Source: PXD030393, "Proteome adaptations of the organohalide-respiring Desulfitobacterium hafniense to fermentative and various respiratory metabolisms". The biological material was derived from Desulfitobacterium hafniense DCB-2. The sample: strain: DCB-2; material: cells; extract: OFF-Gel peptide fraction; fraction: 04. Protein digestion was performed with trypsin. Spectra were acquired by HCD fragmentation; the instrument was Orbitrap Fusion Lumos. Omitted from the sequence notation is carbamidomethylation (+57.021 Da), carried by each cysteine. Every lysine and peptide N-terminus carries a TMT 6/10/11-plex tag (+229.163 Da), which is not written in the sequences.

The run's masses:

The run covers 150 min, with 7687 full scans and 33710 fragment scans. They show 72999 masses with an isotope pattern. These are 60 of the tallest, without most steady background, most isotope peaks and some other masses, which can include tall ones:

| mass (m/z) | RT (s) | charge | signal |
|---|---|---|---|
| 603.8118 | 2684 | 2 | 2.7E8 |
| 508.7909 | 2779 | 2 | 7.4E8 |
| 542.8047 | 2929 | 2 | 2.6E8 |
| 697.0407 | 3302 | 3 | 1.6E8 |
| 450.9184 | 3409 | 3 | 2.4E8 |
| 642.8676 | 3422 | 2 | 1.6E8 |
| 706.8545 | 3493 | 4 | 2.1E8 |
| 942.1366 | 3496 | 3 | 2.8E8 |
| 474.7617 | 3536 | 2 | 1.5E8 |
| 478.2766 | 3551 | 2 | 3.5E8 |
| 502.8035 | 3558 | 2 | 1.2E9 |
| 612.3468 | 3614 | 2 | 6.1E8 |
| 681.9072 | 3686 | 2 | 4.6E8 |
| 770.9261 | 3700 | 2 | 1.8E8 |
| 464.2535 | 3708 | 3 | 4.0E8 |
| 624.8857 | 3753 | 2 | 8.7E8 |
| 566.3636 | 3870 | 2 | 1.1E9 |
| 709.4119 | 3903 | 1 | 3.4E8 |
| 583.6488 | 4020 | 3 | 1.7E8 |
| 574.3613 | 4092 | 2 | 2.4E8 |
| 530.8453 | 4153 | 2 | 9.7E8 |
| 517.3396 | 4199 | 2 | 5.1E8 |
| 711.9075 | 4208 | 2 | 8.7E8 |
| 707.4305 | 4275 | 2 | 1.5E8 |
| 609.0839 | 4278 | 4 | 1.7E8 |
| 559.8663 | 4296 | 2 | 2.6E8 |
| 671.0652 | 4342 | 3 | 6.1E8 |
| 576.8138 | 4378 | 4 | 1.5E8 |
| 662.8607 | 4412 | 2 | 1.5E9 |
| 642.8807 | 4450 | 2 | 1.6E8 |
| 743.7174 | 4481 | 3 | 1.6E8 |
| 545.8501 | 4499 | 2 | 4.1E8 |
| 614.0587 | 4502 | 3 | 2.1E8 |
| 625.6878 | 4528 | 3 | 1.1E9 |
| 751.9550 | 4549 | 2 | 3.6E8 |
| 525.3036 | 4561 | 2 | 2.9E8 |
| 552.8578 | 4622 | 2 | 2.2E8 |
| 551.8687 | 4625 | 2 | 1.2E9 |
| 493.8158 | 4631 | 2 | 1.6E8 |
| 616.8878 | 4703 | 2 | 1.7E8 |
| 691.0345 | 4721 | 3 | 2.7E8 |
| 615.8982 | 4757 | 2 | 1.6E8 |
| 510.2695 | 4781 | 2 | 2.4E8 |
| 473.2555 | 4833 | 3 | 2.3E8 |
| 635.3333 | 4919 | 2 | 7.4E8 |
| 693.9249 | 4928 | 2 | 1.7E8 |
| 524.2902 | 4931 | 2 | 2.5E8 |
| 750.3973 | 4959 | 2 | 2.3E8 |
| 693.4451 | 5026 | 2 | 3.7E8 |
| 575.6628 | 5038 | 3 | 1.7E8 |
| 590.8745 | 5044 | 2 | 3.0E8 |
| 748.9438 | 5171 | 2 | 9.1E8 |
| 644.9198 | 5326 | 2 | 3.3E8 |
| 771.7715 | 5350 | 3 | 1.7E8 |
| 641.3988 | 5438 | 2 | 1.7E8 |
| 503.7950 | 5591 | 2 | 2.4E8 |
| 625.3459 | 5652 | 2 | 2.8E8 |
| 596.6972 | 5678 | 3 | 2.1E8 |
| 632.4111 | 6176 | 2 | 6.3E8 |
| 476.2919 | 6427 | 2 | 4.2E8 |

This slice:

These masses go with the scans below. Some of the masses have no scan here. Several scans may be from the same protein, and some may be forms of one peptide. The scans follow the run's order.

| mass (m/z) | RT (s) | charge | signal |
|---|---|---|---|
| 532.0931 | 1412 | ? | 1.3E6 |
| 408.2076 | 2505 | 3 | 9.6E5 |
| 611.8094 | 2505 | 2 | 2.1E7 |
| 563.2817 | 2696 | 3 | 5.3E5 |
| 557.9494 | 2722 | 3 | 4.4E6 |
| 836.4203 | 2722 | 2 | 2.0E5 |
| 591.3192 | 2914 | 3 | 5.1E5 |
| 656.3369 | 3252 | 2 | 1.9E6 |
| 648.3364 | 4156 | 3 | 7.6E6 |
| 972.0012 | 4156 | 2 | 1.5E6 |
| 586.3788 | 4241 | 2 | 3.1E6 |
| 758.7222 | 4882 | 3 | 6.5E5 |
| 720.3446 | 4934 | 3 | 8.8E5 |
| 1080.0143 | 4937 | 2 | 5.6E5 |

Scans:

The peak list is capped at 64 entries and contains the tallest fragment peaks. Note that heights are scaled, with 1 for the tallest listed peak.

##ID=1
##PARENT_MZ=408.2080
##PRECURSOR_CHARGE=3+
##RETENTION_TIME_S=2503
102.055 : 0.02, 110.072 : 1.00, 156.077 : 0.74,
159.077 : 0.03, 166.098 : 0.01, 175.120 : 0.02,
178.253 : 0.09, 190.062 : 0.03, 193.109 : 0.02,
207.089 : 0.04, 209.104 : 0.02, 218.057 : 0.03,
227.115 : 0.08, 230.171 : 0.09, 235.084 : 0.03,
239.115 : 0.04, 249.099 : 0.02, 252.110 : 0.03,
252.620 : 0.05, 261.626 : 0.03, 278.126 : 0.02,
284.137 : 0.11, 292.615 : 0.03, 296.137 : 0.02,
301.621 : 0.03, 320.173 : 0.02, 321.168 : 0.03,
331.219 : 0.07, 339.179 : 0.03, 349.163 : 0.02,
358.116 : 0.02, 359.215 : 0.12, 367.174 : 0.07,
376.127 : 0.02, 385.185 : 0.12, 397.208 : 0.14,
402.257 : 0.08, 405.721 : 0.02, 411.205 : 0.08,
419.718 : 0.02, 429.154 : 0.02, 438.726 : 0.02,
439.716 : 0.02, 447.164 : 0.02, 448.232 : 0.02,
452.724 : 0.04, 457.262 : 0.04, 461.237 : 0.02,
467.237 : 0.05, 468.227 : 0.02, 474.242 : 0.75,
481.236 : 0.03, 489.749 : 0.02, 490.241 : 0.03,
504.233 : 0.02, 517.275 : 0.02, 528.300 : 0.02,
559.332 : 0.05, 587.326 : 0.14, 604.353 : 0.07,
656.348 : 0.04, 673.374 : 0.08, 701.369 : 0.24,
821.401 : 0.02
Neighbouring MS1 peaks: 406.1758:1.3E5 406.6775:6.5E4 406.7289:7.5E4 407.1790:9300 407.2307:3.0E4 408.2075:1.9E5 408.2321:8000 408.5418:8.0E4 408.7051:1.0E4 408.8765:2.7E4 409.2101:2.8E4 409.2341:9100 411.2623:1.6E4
Ranked matches:
* EDLNHTGAH	high
Protein: Tryptophan synthase beta chain (trpB, B8FVH6)
Peak identities:
m/z 102.055: Imm-E
m/z 110.072: Imm-H
m/z 156.077: y1
m/z 159.077: int. TG
m/z 209.104: y2-H2O
m/z 227.115: y2
m/z 230.171: tag ion
m/z 239.115: int. HT
m/z 252.110: int. NH
m/z 252.620: y5-H2O²⁺
m/z 261.626: y5²⁺
m/z 278.126: int. HTG-H2O
m/z 284.137: y3
m/z 296.137: int. HTG
m/z 331.219: a1
m/z 359.215: b1
m/z 367.174: y4-H2O
m/z 385.185: y4
m/z 411.205: b5-NH3²⁺
m/z 419.718: b5²⁺
m/z 461.237: b6-H2O²⁺
m/z 474.242: b2
m/z 489.749: b7-H2O²⁺
m/z 490.241: b7-NH3²⁺
m/z 504.233: y5-H2O
m/z 559.332: a3
m/z 587.326: b3
m/z 673.374: a4
m/z 701.369: b4
m/z 821.401: b5-NH3

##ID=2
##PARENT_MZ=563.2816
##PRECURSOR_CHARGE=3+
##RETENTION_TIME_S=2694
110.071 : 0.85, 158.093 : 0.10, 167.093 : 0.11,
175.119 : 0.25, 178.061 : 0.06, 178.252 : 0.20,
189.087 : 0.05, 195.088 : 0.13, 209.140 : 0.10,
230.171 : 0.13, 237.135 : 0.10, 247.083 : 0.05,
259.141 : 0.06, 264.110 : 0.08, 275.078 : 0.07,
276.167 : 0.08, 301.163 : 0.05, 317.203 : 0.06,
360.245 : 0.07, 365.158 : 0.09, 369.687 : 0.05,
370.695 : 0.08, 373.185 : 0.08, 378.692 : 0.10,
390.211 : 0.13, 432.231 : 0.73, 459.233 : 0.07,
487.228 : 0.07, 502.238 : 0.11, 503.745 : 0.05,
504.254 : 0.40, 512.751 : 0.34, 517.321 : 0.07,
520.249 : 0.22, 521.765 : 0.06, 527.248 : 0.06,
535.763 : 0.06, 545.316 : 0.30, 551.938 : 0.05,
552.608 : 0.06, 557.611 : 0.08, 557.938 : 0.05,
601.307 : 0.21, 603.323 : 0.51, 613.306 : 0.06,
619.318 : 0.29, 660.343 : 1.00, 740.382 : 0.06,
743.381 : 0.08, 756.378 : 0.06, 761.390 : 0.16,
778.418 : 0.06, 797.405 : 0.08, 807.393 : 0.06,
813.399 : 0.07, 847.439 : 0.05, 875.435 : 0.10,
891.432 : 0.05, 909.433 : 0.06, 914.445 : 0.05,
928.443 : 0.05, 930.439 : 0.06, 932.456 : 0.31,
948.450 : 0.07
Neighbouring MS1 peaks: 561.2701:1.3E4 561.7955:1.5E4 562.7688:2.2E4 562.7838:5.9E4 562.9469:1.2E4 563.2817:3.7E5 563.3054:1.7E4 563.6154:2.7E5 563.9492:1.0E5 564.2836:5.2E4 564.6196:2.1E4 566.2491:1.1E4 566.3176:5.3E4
Ranked matches:
* SDIDTNGH[Oxidation]VNNTR	medium
Protein: Acyl-ACP thioesterase (Dhaf_3168, B8G1D8), if the peptide is right
Peak identities:
m/z 110.071: Imm-H
m/z 158.093: y1-NH3
m/z 175.119: y1
m/z 230.171: tag ion
m/z 259.141: y2-NH3
m/z 276.167: y2
m/z 317.203: b1
m/z 369.687: y6-H2O²⁺
m/z 373.185: y3-NH3
m/z 378.692: y6²⁺
m/z 390.211: y3
m/z 432.231: b2
m/z 487.228: y4-NH3
m/z 504.254: y4
m/z 517.321: a3
m/z 545.316: b3
m/z 603.323: y5
m/z 660.343: b4
m/z 743.381: b5-H2O
m/z 756.378: y6
m/z 761.390: b5
m/z 813.399: y7
m/z 847.439: a6
m/z 875.435: b6
m/z 909.433: y8-H2O
m/z 914.445: b7-H2O
m/z 932.456: b7

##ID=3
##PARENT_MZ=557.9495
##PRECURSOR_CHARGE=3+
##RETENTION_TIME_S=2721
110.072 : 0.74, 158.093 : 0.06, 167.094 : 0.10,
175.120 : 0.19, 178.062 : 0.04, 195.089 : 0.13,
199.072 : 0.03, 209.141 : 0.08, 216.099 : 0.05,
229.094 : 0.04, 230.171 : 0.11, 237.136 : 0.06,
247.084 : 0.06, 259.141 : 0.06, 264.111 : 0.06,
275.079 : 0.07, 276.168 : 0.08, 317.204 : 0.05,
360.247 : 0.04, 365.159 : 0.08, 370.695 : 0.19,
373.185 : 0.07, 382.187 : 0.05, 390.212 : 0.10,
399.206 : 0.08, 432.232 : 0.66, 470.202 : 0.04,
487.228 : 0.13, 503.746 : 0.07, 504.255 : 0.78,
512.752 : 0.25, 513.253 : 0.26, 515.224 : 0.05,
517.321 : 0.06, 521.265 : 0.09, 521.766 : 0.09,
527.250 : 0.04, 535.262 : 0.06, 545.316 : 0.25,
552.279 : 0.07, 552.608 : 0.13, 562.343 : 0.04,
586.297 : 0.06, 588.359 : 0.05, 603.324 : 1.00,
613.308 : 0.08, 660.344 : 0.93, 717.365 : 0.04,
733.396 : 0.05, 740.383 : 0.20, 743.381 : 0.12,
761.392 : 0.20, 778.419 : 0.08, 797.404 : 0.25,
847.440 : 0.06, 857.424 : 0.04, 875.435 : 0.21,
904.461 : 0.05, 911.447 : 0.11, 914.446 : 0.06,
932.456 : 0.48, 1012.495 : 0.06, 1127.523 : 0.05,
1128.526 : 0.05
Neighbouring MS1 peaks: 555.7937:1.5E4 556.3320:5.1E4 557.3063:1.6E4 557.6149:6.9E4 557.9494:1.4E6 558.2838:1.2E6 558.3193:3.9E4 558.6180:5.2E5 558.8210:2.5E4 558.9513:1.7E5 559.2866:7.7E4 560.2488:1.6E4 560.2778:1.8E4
Ranked matches:
* SDIDTNGHVNNTR	high
Protein: Acyl-ACP thioesterase (Dhaf_3168, B8G1D8)
Peak identities:
m/z 110.072: Imm-H
m/z 158.093: y1-NH3
m/z 167.094: int. GH-CO
m/z 175.120: y1
m/z 195.089: int. GH
m/z 209.141: int. HV-CO
m/z 216.099: int. TN
m/z 229.094: int. NN
m/z 230.171: tag ion
m/z 237.136: int. HV
m/z 259.141: y2-NH3
m/z 276.168: y2
m/z 317.204: b1
m/z 370.695: y6²⁺
m/z 373.185: y3-NH3
m/z 390.212: y3
m/z 399.206: y7²⁺
m/z 432.232: b2
m/z 487.228: y4-NH3
m/z 504.255: y4
m/z 517.321: a3
m/z 535.262: b8²⁺
m/z 545.316: b3
m/z 552.279: precursor-NH3³⁺
m/z 552.608: precursor-NH3³⁺ isotope
m/z 586.297: y5-NH3
m/z 603.324: y5
m/z 660.344: b4
m/z 733.396: a5
m/z 740.383: y6
m/z 743.381: b5-H2O
m/z 761.392: b5
m/z 797.404: y7
m/z 847.440: a6
m/z 857.424: b6-H2O
m/z 875.435: b6
m/z 904.461: a7
m/z 911.447: y8
m/z 914.446: b7-H2O
m/z 932.456: b7
m/z 1012.495: y9
m/z 1127.523: y10
m/z 1128.526: y10 isotope

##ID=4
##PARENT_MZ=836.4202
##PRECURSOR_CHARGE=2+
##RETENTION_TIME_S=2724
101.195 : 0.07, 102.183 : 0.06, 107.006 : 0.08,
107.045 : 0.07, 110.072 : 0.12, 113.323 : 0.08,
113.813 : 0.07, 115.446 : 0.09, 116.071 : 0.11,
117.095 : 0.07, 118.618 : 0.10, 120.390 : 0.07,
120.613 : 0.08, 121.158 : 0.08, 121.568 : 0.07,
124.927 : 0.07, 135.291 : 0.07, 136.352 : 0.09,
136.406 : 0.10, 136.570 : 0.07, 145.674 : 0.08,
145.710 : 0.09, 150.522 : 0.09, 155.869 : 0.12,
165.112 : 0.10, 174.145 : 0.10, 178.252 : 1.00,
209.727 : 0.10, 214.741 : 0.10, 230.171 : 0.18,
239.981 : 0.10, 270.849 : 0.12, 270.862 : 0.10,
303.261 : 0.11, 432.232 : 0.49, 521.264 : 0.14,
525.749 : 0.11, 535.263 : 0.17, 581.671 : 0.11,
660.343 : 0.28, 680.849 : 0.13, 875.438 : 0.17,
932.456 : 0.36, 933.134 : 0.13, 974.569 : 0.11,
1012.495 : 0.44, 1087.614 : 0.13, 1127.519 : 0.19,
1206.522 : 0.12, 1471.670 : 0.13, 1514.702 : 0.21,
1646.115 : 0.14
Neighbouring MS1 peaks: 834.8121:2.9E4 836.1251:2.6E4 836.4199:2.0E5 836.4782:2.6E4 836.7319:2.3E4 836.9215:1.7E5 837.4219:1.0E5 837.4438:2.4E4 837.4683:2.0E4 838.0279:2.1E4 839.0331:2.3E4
Same neutral mass as scan 3, in a different charge state and at about the same time. Shared peaks include scan 3's b2, b4, b6, b7, b8²⁺, y9 and y10.
Ranked matches:
* SDIDTNGHVNNTR	high
Protein: Acyl-ACP thioesterase (Dhaf_3168, B8G1D8)
Peak identities:
m/z 110.072: Imm-H
m/z 230.171: tag ion
m/z 432.232: b2
m/z 535.263: b8²⁺
m/z 660.343: b4
m/z 875.438: b6
m/z 932.456: b7
m/z 1012.495: y9
m/z 1127.519: y10

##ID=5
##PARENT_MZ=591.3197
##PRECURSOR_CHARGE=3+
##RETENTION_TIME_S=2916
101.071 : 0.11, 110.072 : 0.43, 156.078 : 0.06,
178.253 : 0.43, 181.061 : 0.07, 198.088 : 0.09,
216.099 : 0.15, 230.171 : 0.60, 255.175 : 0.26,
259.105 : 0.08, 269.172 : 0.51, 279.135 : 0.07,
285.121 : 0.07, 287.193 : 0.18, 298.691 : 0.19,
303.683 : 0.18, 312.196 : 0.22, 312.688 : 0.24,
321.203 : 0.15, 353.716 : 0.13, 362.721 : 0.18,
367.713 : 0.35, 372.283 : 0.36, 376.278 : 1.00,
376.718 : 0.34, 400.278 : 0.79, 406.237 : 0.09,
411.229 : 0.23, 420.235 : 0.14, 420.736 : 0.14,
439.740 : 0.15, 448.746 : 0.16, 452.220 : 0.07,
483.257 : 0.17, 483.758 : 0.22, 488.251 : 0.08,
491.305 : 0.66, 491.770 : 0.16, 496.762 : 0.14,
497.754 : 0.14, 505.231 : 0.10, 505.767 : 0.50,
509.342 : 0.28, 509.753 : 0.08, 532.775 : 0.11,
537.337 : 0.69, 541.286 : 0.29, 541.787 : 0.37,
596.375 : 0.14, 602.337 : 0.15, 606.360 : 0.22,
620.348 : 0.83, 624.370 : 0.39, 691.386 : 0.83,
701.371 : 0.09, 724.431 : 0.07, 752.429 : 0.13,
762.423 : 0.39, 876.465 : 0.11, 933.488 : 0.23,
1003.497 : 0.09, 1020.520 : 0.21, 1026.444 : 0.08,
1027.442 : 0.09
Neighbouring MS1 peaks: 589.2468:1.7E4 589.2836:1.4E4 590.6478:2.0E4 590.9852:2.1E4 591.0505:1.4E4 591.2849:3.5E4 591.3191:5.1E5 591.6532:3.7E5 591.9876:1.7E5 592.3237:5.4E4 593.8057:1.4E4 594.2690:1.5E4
Ranked matches:
* GLHSQSGNAAEDK	high
Protein: dTDP-4-dehydrorhamnose 3,5-epimerase (Dhaf_4171, B8FTT7)
Peak identities:
m/z 101.071: Imm-Q
m/z 110.072: Imm-H
m/z 198.088: int. SQ-H2O
m/z 216.099: int. SQ
m/z 230.171: tag ion
m/z 259.105: int. SGN
m/z 269.172: b3²⁺
m/z 287.193: b1
m/z 303.683: b4-H2O²⁺
m/z 312.688: b4²⁺
m/z 367.713: b5-H2O²⁺
m/z 372.283: a2
m/z 376.278: y1
m/z 376.718: b5²⁺
m/z 400.278: b2
m/z 411.229: b6-H2O²⁺
m/z 420.235: b6²⁺
m/z 420.736: b6²⁺ isotope
m/z 439.740: b7-H2O²⁺
m/z 448.746: b7²⁺
m/z 491.305: y2
m/z 496.762: b8-H2O²⁺
m/z 505.767: b8²⁺
m/z 509.342: a3
m/z 532.775: b9-NH3²⁺
m/z 537.337: b3
m/z 541.286: b9²⁺
m/z 541.787: b9²⁺ isotope
m/z 596.375: a4
m/z 602.337: y3-H2O
m/z 606.360: b4-H2O
m/z 620.348: y3
m/z 624.370: b4
m/z 691.386: y4
m/z 724.431: a5
m/z 752.429: b5
m/z 762.423: y5
m/z 876.465: y6
m/z 933.488: y7
m/z 1003.497: y8-NH3
m/z 1020.520: y8

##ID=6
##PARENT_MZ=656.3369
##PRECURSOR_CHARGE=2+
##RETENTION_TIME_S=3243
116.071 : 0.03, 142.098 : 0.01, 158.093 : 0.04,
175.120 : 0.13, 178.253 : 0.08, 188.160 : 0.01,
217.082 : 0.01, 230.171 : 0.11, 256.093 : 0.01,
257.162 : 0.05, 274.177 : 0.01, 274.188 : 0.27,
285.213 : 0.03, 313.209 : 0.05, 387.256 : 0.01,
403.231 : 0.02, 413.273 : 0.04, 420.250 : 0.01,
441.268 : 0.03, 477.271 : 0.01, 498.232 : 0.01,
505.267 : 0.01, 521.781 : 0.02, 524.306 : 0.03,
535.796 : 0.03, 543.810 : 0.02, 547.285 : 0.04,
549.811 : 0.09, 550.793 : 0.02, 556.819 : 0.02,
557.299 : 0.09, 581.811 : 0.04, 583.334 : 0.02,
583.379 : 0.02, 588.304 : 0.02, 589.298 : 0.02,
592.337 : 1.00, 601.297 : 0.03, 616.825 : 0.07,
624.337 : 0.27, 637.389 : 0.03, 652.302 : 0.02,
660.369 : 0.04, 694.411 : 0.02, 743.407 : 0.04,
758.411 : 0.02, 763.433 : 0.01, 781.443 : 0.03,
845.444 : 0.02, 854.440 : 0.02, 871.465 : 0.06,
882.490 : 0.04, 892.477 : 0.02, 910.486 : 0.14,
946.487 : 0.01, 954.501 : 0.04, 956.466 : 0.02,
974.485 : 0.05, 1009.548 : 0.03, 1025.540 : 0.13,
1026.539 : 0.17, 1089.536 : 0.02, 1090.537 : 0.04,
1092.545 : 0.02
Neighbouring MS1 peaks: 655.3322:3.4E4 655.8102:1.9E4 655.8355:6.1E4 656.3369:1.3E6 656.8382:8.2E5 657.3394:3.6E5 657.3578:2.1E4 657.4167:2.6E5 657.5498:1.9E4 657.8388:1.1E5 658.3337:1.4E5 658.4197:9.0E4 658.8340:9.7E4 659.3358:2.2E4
Ranked matches:
* M[Oxidation]QM[Oxidation]LGSEVR	high
Protein: Tryptophan synthase beta chain (trpB, B8FVH6)
Peak identities:
m/z 158.093: y1-NH3
m/z 175.120: y1
m/z 230.171: tag ion
m/z 257.162: y2-NH3
m/z 274.188: y2
m/z 403.231: y3
m/z 441.268: b2-CH4SO
m/z 477.271: a2
m/z 505.267: b2
m/z 547.285: y5
m/z 588.304: b3-CH4SO
m/z 624.337: precursor-CH4SO²⁺
m/z 652.302: b3
m/z 660.369: y6
m/z 743.407: y7-CH4SO
m/z 758.411: b5-CH4SO
m/z 845.444: b6-CH4SO
m/z 871.465: y8-CH4SO
m/z 974.485: b7-CH4SO

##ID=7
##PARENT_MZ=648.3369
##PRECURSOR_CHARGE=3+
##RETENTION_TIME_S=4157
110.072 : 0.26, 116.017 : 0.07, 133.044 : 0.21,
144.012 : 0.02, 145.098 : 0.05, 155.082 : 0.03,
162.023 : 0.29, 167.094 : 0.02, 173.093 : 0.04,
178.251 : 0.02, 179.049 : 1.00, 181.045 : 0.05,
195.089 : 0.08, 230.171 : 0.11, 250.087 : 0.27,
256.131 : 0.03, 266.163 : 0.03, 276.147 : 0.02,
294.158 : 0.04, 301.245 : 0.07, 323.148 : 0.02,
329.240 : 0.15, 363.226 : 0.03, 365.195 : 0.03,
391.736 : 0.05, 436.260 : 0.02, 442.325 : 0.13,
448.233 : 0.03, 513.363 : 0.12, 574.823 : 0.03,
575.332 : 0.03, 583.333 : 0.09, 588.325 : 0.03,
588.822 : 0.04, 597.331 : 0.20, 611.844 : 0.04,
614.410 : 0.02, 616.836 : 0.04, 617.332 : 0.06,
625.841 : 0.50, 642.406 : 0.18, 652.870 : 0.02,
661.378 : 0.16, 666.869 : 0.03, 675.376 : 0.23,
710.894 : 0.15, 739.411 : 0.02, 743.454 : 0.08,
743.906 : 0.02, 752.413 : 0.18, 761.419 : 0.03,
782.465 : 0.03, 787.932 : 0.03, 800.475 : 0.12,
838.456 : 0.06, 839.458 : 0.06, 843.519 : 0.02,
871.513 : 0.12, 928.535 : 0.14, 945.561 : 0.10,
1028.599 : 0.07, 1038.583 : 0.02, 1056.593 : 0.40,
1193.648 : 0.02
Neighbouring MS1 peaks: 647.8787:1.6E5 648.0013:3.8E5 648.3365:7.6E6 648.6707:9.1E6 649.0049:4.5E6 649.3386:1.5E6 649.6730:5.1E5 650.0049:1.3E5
Ranked matches:
* VIAETGAGQHGVATATAC	high
Protein: Tryptophan synthase beta chain (trpB, B8FVH6)
Peak identities:
m/z 110.072: Imm-H
m/z 133.044: Imm-C(cam)
m/z 145.098: int. AT-CO
m/z 155.082: int. AT-H2O
m/z 167.094: int. HG-CO
m/z 173.093: int. AT
m/z 179.049: y1
m/z 195.089: int. HG
m/z 230.171: tag ion
m/z 250.087: y2
m/z 294.158: int. HGV
m/z 301.245: a1
m/z 323.148: int. GQH
m/z 329.240: b1
m/z 365.195: int. HGVA
m/z 442.325: b2
m/z 513.363: b3
m/z 588.325: b10-H2O²⁺
m/z 588.822: b10-NH3²⁺
m/z 597.331: b10²⁺
m/z 614.410: a4
m/z 616.836: b11-H2O²⁺
m/z 617.332: b11-NH3²⁺
m/z 625.841: b11²⁺
m/z 642.406: b4
m/z 666.869: b12-NH3²⁺
m/z 675.376: b12²⁺
m/z 710.894: b13²⁺
m/z 743.454: b5
m/z 752.413: b14-H2O²⁺
m/z 761.419: b14²⁺
m/z 782.465: b6-H2O
m/z 787.932: b15-H2O²⁺
m/z 800.475: b6
m/z 838.456: b16-H2O²⁺
m/z 843.519: a7
m/z 871.513: b7
m/z 928.535: b8
m/z 1028.599: a9
m/z 1038.583: b9-H2O
m/z 1056.593: b9
m/z 1193.648: b10

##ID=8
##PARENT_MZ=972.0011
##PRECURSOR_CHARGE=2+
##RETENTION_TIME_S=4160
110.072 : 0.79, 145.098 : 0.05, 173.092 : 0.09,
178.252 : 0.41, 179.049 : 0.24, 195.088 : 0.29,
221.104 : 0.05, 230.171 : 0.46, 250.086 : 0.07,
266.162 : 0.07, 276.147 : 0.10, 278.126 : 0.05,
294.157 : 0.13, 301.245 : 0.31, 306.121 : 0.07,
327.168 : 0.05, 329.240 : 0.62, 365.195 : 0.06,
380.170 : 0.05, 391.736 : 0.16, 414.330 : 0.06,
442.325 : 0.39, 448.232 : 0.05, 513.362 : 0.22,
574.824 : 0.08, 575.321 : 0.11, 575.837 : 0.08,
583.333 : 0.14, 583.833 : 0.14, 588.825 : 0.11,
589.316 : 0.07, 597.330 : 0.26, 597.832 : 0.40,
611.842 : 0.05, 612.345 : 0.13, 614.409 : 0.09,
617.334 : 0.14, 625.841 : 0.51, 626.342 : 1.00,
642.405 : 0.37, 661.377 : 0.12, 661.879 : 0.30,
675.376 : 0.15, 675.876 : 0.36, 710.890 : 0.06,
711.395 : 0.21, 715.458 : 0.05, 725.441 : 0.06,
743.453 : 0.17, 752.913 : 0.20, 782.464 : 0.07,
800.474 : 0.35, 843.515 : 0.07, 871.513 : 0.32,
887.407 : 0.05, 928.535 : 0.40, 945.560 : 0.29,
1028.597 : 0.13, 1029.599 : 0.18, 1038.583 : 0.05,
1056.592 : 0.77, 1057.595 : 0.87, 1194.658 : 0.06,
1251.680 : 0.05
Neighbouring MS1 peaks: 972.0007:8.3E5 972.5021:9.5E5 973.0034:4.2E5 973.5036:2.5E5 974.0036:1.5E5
Same neutral mass as scan 7, at another charge and at about the same time. Shared peaks include scan 7's b8, b9, b10²⁺, b11²⁺, b12²⁺, b13²⁺, y1 and y2.
Ranked matches:
* VIAETGAGQHGVATATAC	high
Protein: Tryptophan synthase beta chain (trpB, B8FVH6)
Peak identities:
m/z 110.072: Imm-H
m/z 145.098: int. AT-CO
m/z 173.092: int. AT
m/z 179.049: y1
m/z 195.088: int. HG
m/z 230.171: tag ion
m/z 250.086: y2
m/z 294.157: int. HGV
m/z 301.245: a1
m/z 329.240: b1
m/z 365.195: int. HGVA
m/z 380.170: int. GQHG
m/z 414.330: a2
m/z 442.325: b2
m/z 513.362: b3
m/z 597.330: b10²⁺
m/z 614.409: a4
m/z 625.841: b11²⁺
m/z 642.405: b4
m/z 675.376: b12²⁺
m/z 710.890: b13²⁺
m/z 715.458: a5
m/z 725.441: b5-H2O
m/z 743.453: b5
m/z 782.464: b6-H2O
m/z 800.474: b6
m/z 843.515: a7
m/z 871.513: b7
m/z 887.407: y9
m/z 928.535: b8
m/z 1028.597: a9
m/z 1038.583: b9-H2O
m/z 1056.592: b9
m/z 1057.595: b9 isotope

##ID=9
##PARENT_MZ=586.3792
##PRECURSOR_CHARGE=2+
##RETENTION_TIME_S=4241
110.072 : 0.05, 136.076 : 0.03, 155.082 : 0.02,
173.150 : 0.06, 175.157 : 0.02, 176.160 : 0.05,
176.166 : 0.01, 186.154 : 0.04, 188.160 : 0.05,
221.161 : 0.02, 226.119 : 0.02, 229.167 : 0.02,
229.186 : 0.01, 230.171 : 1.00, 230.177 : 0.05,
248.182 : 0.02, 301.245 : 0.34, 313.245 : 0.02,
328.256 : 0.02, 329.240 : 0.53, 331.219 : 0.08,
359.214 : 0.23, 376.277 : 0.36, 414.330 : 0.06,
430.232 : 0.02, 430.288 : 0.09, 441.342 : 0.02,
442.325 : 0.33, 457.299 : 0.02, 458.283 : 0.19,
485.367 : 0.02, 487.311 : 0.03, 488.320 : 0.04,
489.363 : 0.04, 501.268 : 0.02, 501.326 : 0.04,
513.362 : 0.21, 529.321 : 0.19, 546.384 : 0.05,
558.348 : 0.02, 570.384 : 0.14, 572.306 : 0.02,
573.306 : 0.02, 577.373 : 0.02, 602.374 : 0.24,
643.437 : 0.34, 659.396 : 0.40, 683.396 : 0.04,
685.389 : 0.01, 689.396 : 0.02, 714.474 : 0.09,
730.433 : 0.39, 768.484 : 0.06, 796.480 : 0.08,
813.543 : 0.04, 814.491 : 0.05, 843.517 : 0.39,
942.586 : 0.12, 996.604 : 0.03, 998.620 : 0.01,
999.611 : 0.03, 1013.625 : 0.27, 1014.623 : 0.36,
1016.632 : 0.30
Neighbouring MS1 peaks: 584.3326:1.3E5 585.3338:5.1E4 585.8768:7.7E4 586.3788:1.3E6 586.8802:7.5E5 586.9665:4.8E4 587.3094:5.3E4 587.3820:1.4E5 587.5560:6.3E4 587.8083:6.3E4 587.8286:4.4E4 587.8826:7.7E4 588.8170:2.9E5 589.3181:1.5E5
Ranked matches:
* EVAPGIK	fairly high
Protein: Oxidoreductase anaerobic dimethyl sulfoxide reductase subunit C (Dhaf_3469, B8FQ26)
Peak identities:
m/z 226.119: int. APG
m/z 230.171: tag ion
m/z 331.219: a1
m/z 359.214: b1
m/z 376.277: y1
m/z 430.288: a2
m/z 458.283: b2
m/z 489.363: y2
m/z 501.326: a3
m/z 529.321: b3
m/z 546.384: y3
m/z 577.373: precursor-H2O²⁺
m/z 643.437: y4
m/z 683.396: b5
m/z 714.474: y5
m/z 768.484: a6
m/z 796.480: b6
m/z 813.543: y6

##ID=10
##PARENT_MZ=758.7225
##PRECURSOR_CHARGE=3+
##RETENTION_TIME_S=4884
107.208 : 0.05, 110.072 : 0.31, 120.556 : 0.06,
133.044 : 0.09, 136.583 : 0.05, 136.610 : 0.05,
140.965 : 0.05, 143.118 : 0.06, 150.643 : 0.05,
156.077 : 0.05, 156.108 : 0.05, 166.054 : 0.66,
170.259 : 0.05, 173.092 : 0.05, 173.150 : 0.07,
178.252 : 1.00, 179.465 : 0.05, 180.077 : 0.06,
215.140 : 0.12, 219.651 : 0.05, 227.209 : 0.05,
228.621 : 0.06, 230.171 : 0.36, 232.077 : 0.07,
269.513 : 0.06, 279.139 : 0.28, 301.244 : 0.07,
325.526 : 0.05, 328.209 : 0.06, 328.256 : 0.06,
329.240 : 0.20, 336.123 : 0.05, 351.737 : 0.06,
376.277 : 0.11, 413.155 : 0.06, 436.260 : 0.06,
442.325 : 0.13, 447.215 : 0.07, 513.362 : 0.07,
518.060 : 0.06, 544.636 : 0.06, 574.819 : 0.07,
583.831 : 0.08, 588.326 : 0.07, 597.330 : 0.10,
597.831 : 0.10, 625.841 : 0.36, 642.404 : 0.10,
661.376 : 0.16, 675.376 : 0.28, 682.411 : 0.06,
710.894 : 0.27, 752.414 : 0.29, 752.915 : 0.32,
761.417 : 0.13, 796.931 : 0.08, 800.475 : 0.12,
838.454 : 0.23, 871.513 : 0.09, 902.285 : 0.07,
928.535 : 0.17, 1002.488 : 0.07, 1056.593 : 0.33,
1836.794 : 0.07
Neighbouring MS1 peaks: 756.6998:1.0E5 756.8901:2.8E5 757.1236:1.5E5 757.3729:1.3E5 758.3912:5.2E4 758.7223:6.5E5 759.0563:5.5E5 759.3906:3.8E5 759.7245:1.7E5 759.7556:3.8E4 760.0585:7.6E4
Compared with scan 7, this peptide measures about 331.16 Da heavier. Recurring here: that scan's b7, b8, b9, b10²⁺, b11²⁺, b12²⁺, b13²⁺ and b14²⁺.
Ranked matches:
* VIAETGAGQHGVATATACALM[Oxidation]	high
Protein: Tryptophan synthase beta chain (trpB, B8FVH6)
Peak identities:
m/z 110.072: Imm-H
m/z 133.044: Imm-C(cam)
m/z 166.054: y1
m/z 173.092: int. AT
m/z 215.140: y2-CH4SO
m/z 230.171: tag ion
m/z 232.077: int. AC
m/z 279.139: y2
m/z 301.244: a1
m/z 329.240: b1
m/z 442.325: b2
m/z 513.362: b3
m/z 588.326: b10-H2O²⁺
m/z 597.330: b10²⁺
m/z 597.831: b10²⁺ isotope
m/z 625.841: b11²⁺
m/z 642.404: b4
m/z 675.376: b12²⁺
m/z 710.894: b13²⁺
m/z 752.414: b14-H2O²⁺
m/z 752.915: b14-H2O²⁺ isotope
m/z 761.417: b14²⁺
m/z 796.931: b15²⁺
m/z 800.475: b6
m/z 838.454: b16-H2O²⁺
m/z 871.513: b7
m/z 928.535: b8
m/z 1056.593: b9

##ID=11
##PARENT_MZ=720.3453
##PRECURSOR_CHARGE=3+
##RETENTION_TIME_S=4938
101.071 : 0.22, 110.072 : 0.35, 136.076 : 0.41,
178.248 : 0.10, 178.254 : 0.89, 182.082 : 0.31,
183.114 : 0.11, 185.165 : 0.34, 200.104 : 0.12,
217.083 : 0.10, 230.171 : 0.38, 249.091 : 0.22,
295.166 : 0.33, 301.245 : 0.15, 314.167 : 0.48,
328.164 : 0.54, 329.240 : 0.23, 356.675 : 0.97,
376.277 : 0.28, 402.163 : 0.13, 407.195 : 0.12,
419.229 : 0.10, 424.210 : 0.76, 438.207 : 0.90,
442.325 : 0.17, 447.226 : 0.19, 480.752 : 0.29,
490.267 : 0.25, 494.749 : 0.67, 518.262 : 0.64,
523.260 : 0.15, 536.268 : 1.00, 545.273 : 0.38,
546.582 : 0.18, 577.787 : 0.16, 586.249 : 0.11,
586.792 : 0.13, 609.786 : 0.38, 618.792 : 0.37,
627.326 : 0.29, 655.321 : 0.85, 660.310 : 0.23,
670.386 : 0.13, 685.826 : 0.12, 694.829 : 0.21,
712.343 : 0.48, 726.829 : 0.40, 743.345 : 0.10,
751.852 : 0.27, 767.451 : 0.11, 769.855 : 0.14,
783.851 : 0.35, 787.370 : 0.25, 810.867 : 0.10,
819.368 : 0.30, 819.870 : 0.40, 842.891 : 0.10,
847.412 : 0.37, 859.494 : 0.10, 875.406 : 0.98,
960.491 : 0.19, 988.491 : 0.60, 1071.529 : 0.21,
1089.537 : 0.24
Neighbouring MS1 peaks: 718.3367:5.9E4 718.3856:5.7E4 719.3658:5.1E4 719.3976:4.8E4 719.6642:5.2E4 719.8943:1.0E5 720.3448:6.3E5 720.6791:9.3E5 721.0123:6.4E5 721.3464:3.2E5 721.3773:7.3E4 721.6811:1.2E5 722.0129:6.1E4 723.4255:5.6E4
Ranked matches:
* GCAHGYLTM[Oxidation]TDNAQVLY	high
Protein: dTDP-4-dehydrorhamnose 3,5-epimerase (Dhaf_4171, B8FTT7)
Peak identities:
m/z 101.071: Imm-Q
m/z 110.072: Imm-H
m/z 136.076: Imm-Y
m/z 182.082: y1
m/z 200.104: int. AQ
m/z 217.083: int. TD
m/z 230.171: tag ion
m/z 249.091: int. TM[Oxidation]
m/z 295.166: y2
m/z 328.164: b4²⁺
m/z 356.675: b5²⁺
m/z 402.163: int. TDNA
m/z 419.229: a2
m/z 438.207: b6²⁺
m/z 447.226: b2
m/z 490.267: a3
m/z 494.749: b7²⁺
m/z 518.262: b3
m/z 536.268: b8-H2O²⁺
m/z 545.273: b8²⁺
m/z 609.786: b9-H2O²⁺
m/z 618.792: b9²⁺
m/z 627.326: a4
m/z 655.321: b4
m/z 660.310: b10-H2O²⁺
m/z 712.343: b5
m/z 726.829: b11²⁺
m/z 783.851: b12²⁺
m/z 819.368: b13²⁺
m/z 819.870: b13²⁺ isotope
m/z 847.412: a6
m/z 875.406: b6
m/z 960.491: a7
m/z 988.491: b7
m/z 1071.529: b8-H2O
m/z 1089.537: b8

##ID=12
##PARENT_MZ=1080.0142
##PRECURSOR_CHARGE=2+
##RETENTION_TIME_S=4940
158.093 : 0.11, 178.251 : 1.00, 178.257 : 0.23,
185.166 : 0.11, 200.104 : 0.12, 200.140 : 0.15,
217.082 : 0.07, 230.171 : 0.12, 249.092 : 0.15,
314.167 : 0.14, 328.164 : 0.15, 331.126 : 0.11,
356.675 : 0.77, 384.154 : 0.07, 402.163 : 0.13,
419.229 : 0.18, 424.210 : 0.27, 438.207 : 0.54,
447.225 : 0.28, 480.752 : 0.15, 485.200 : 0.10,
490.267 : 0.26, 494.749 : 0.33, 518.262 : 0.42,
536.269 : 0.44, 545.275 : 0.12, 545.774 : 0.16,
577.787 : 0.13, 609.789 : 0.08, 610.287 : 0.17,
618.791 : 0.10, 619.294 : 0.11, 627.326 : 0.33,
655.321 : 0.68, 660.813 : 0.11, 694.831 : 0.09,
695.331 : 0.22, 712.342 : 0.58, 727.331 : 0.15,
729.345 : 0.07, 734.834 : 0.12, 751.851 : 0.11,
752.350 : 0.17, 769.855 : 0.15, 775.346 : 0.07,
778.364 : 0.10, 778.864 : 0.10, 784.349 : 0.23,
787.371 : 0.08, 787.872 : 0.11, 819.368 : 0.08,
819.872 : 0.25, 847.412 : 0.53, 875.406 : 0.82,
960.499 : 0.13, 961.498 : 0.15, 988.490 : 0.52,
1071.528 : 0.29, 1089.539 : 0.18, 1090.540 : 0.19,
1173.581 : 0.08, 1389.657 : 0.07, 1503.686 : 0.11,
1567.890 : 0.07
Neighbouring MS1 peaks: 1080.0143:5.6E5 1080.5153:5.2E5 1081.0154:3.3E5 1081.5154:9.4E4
Same neutral mass as scan 11, in a different charge state and at about the same time. Shared peaks include that scan's b4, b5, b6, b7, b8, b8²⁺, b9²⁺ and b13²⁺.
Ranked matches:
* GCAHGYLTM[Oxidation]TDNAQVLY	high
Protein: dTDP-4-dehydrorhamnose 3,5-epimerase (Dhaf_4171, B8FTT7)
Peak identities:
m/z 230.171: tag ion
m/z 331.126: int. TDN
m/z 402.163: int. TDNA
m/z 419.229: a2
m/z 447.225: b2
m/z 490.267: a3
m/z 518.262: b3
m/z 536.269: b8-H2O²⁺
m/z 545.275: b8²⁺
m/z 545.774: b8²⁺ isotope
m/z 609.789: b9-H2O²⁺
m/z 618.791: b9²⁺
m/z 619.294: b9²⁺ isotope
m/z 627.326: a4
m/z 655.321: b4
m/z 712.342: b5
m/z 819.368: b13²⁺
m/z 847.412: a6
m/z 875.406: b6
m/z 960.499: a7
m/z 961.498: a7 isotope
m/z 988.490: b7
m/z 1071.528: b8-H2O
m/z 1089.539: b8
m/z 1090.540: b8 isotope

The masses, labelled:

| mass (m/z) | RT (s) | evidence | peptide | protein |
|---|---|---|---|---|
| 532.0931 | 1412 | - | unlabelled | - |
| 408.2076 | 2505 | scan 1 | EDLNHTGAH | trpB |
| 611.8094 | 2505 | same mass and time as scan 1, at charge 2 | EDLNHTGAH | trpB |
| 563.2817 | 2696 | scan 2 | SDIDTNGH[Oxidation]VNNTR (uncertain) | Acyl-ACP thioesterase (B8G1D8), if the peptide is right |
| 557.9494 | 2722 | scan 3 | SDIDTNGHVNNTR | Acyl-ACP thioesterase (B8G1D8) |
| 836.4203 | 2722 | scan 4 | SDIDTNGHVNNTR | Acyl-ACP thioesterase (B8G1D8) |
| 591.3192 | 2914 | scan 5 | GLHSQSGNAAEDK | dTDP-4-dehydrorhamnose 3,5-epimerase (B8FTT7) |
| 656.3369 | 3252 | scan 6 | M[Oxidation]QM[Oxidation]LGSEVR | trpB |
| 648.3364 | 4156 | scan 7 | VIAETGAGQHGVATATAC | trpB |
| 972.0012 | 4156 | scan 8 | VIAETGAGQHGVATATAC | trpB |
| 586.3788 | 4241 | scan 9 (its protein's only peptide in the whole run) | EVAPGIK | Oxidoreductase anaerobic dimethyl sulfoxide reductase subunit C (B8FQ26) (rests on one peptide) |
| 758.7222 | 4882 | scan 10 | VIAETGAGQHGVATATACALM[Oxidation] | trpB |
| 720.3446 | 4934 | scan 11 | GCAHGYLTM[Oxidation]TDNAQVLY | dTDP-4-dehydrorhamnose 3,5-epimerase (B8FTT7) |
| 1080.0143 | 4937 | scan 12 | GCAHGYLTM[Oxidation]TDNAQVLY | dTDP-4-dehydrorhamnose 3,5-epimerase (B8FTT7) |

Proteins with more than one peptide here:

- Scans 1, 6, 7, 8 and 10: 4 peptides of Tryptophan synthase beta chain (trpB, B8FVH6). These scans cover residues 85-93, 113-133 and 156-164 of its 399 residues.
- Scans 5, 11 and 12: 2 peptides of dTDP-4-dehydrorhamnose 3,5-epimerase (Dhaf_4171, B8FTT7). These scans cover residues 60-72 and 116-132 of its 178 residues.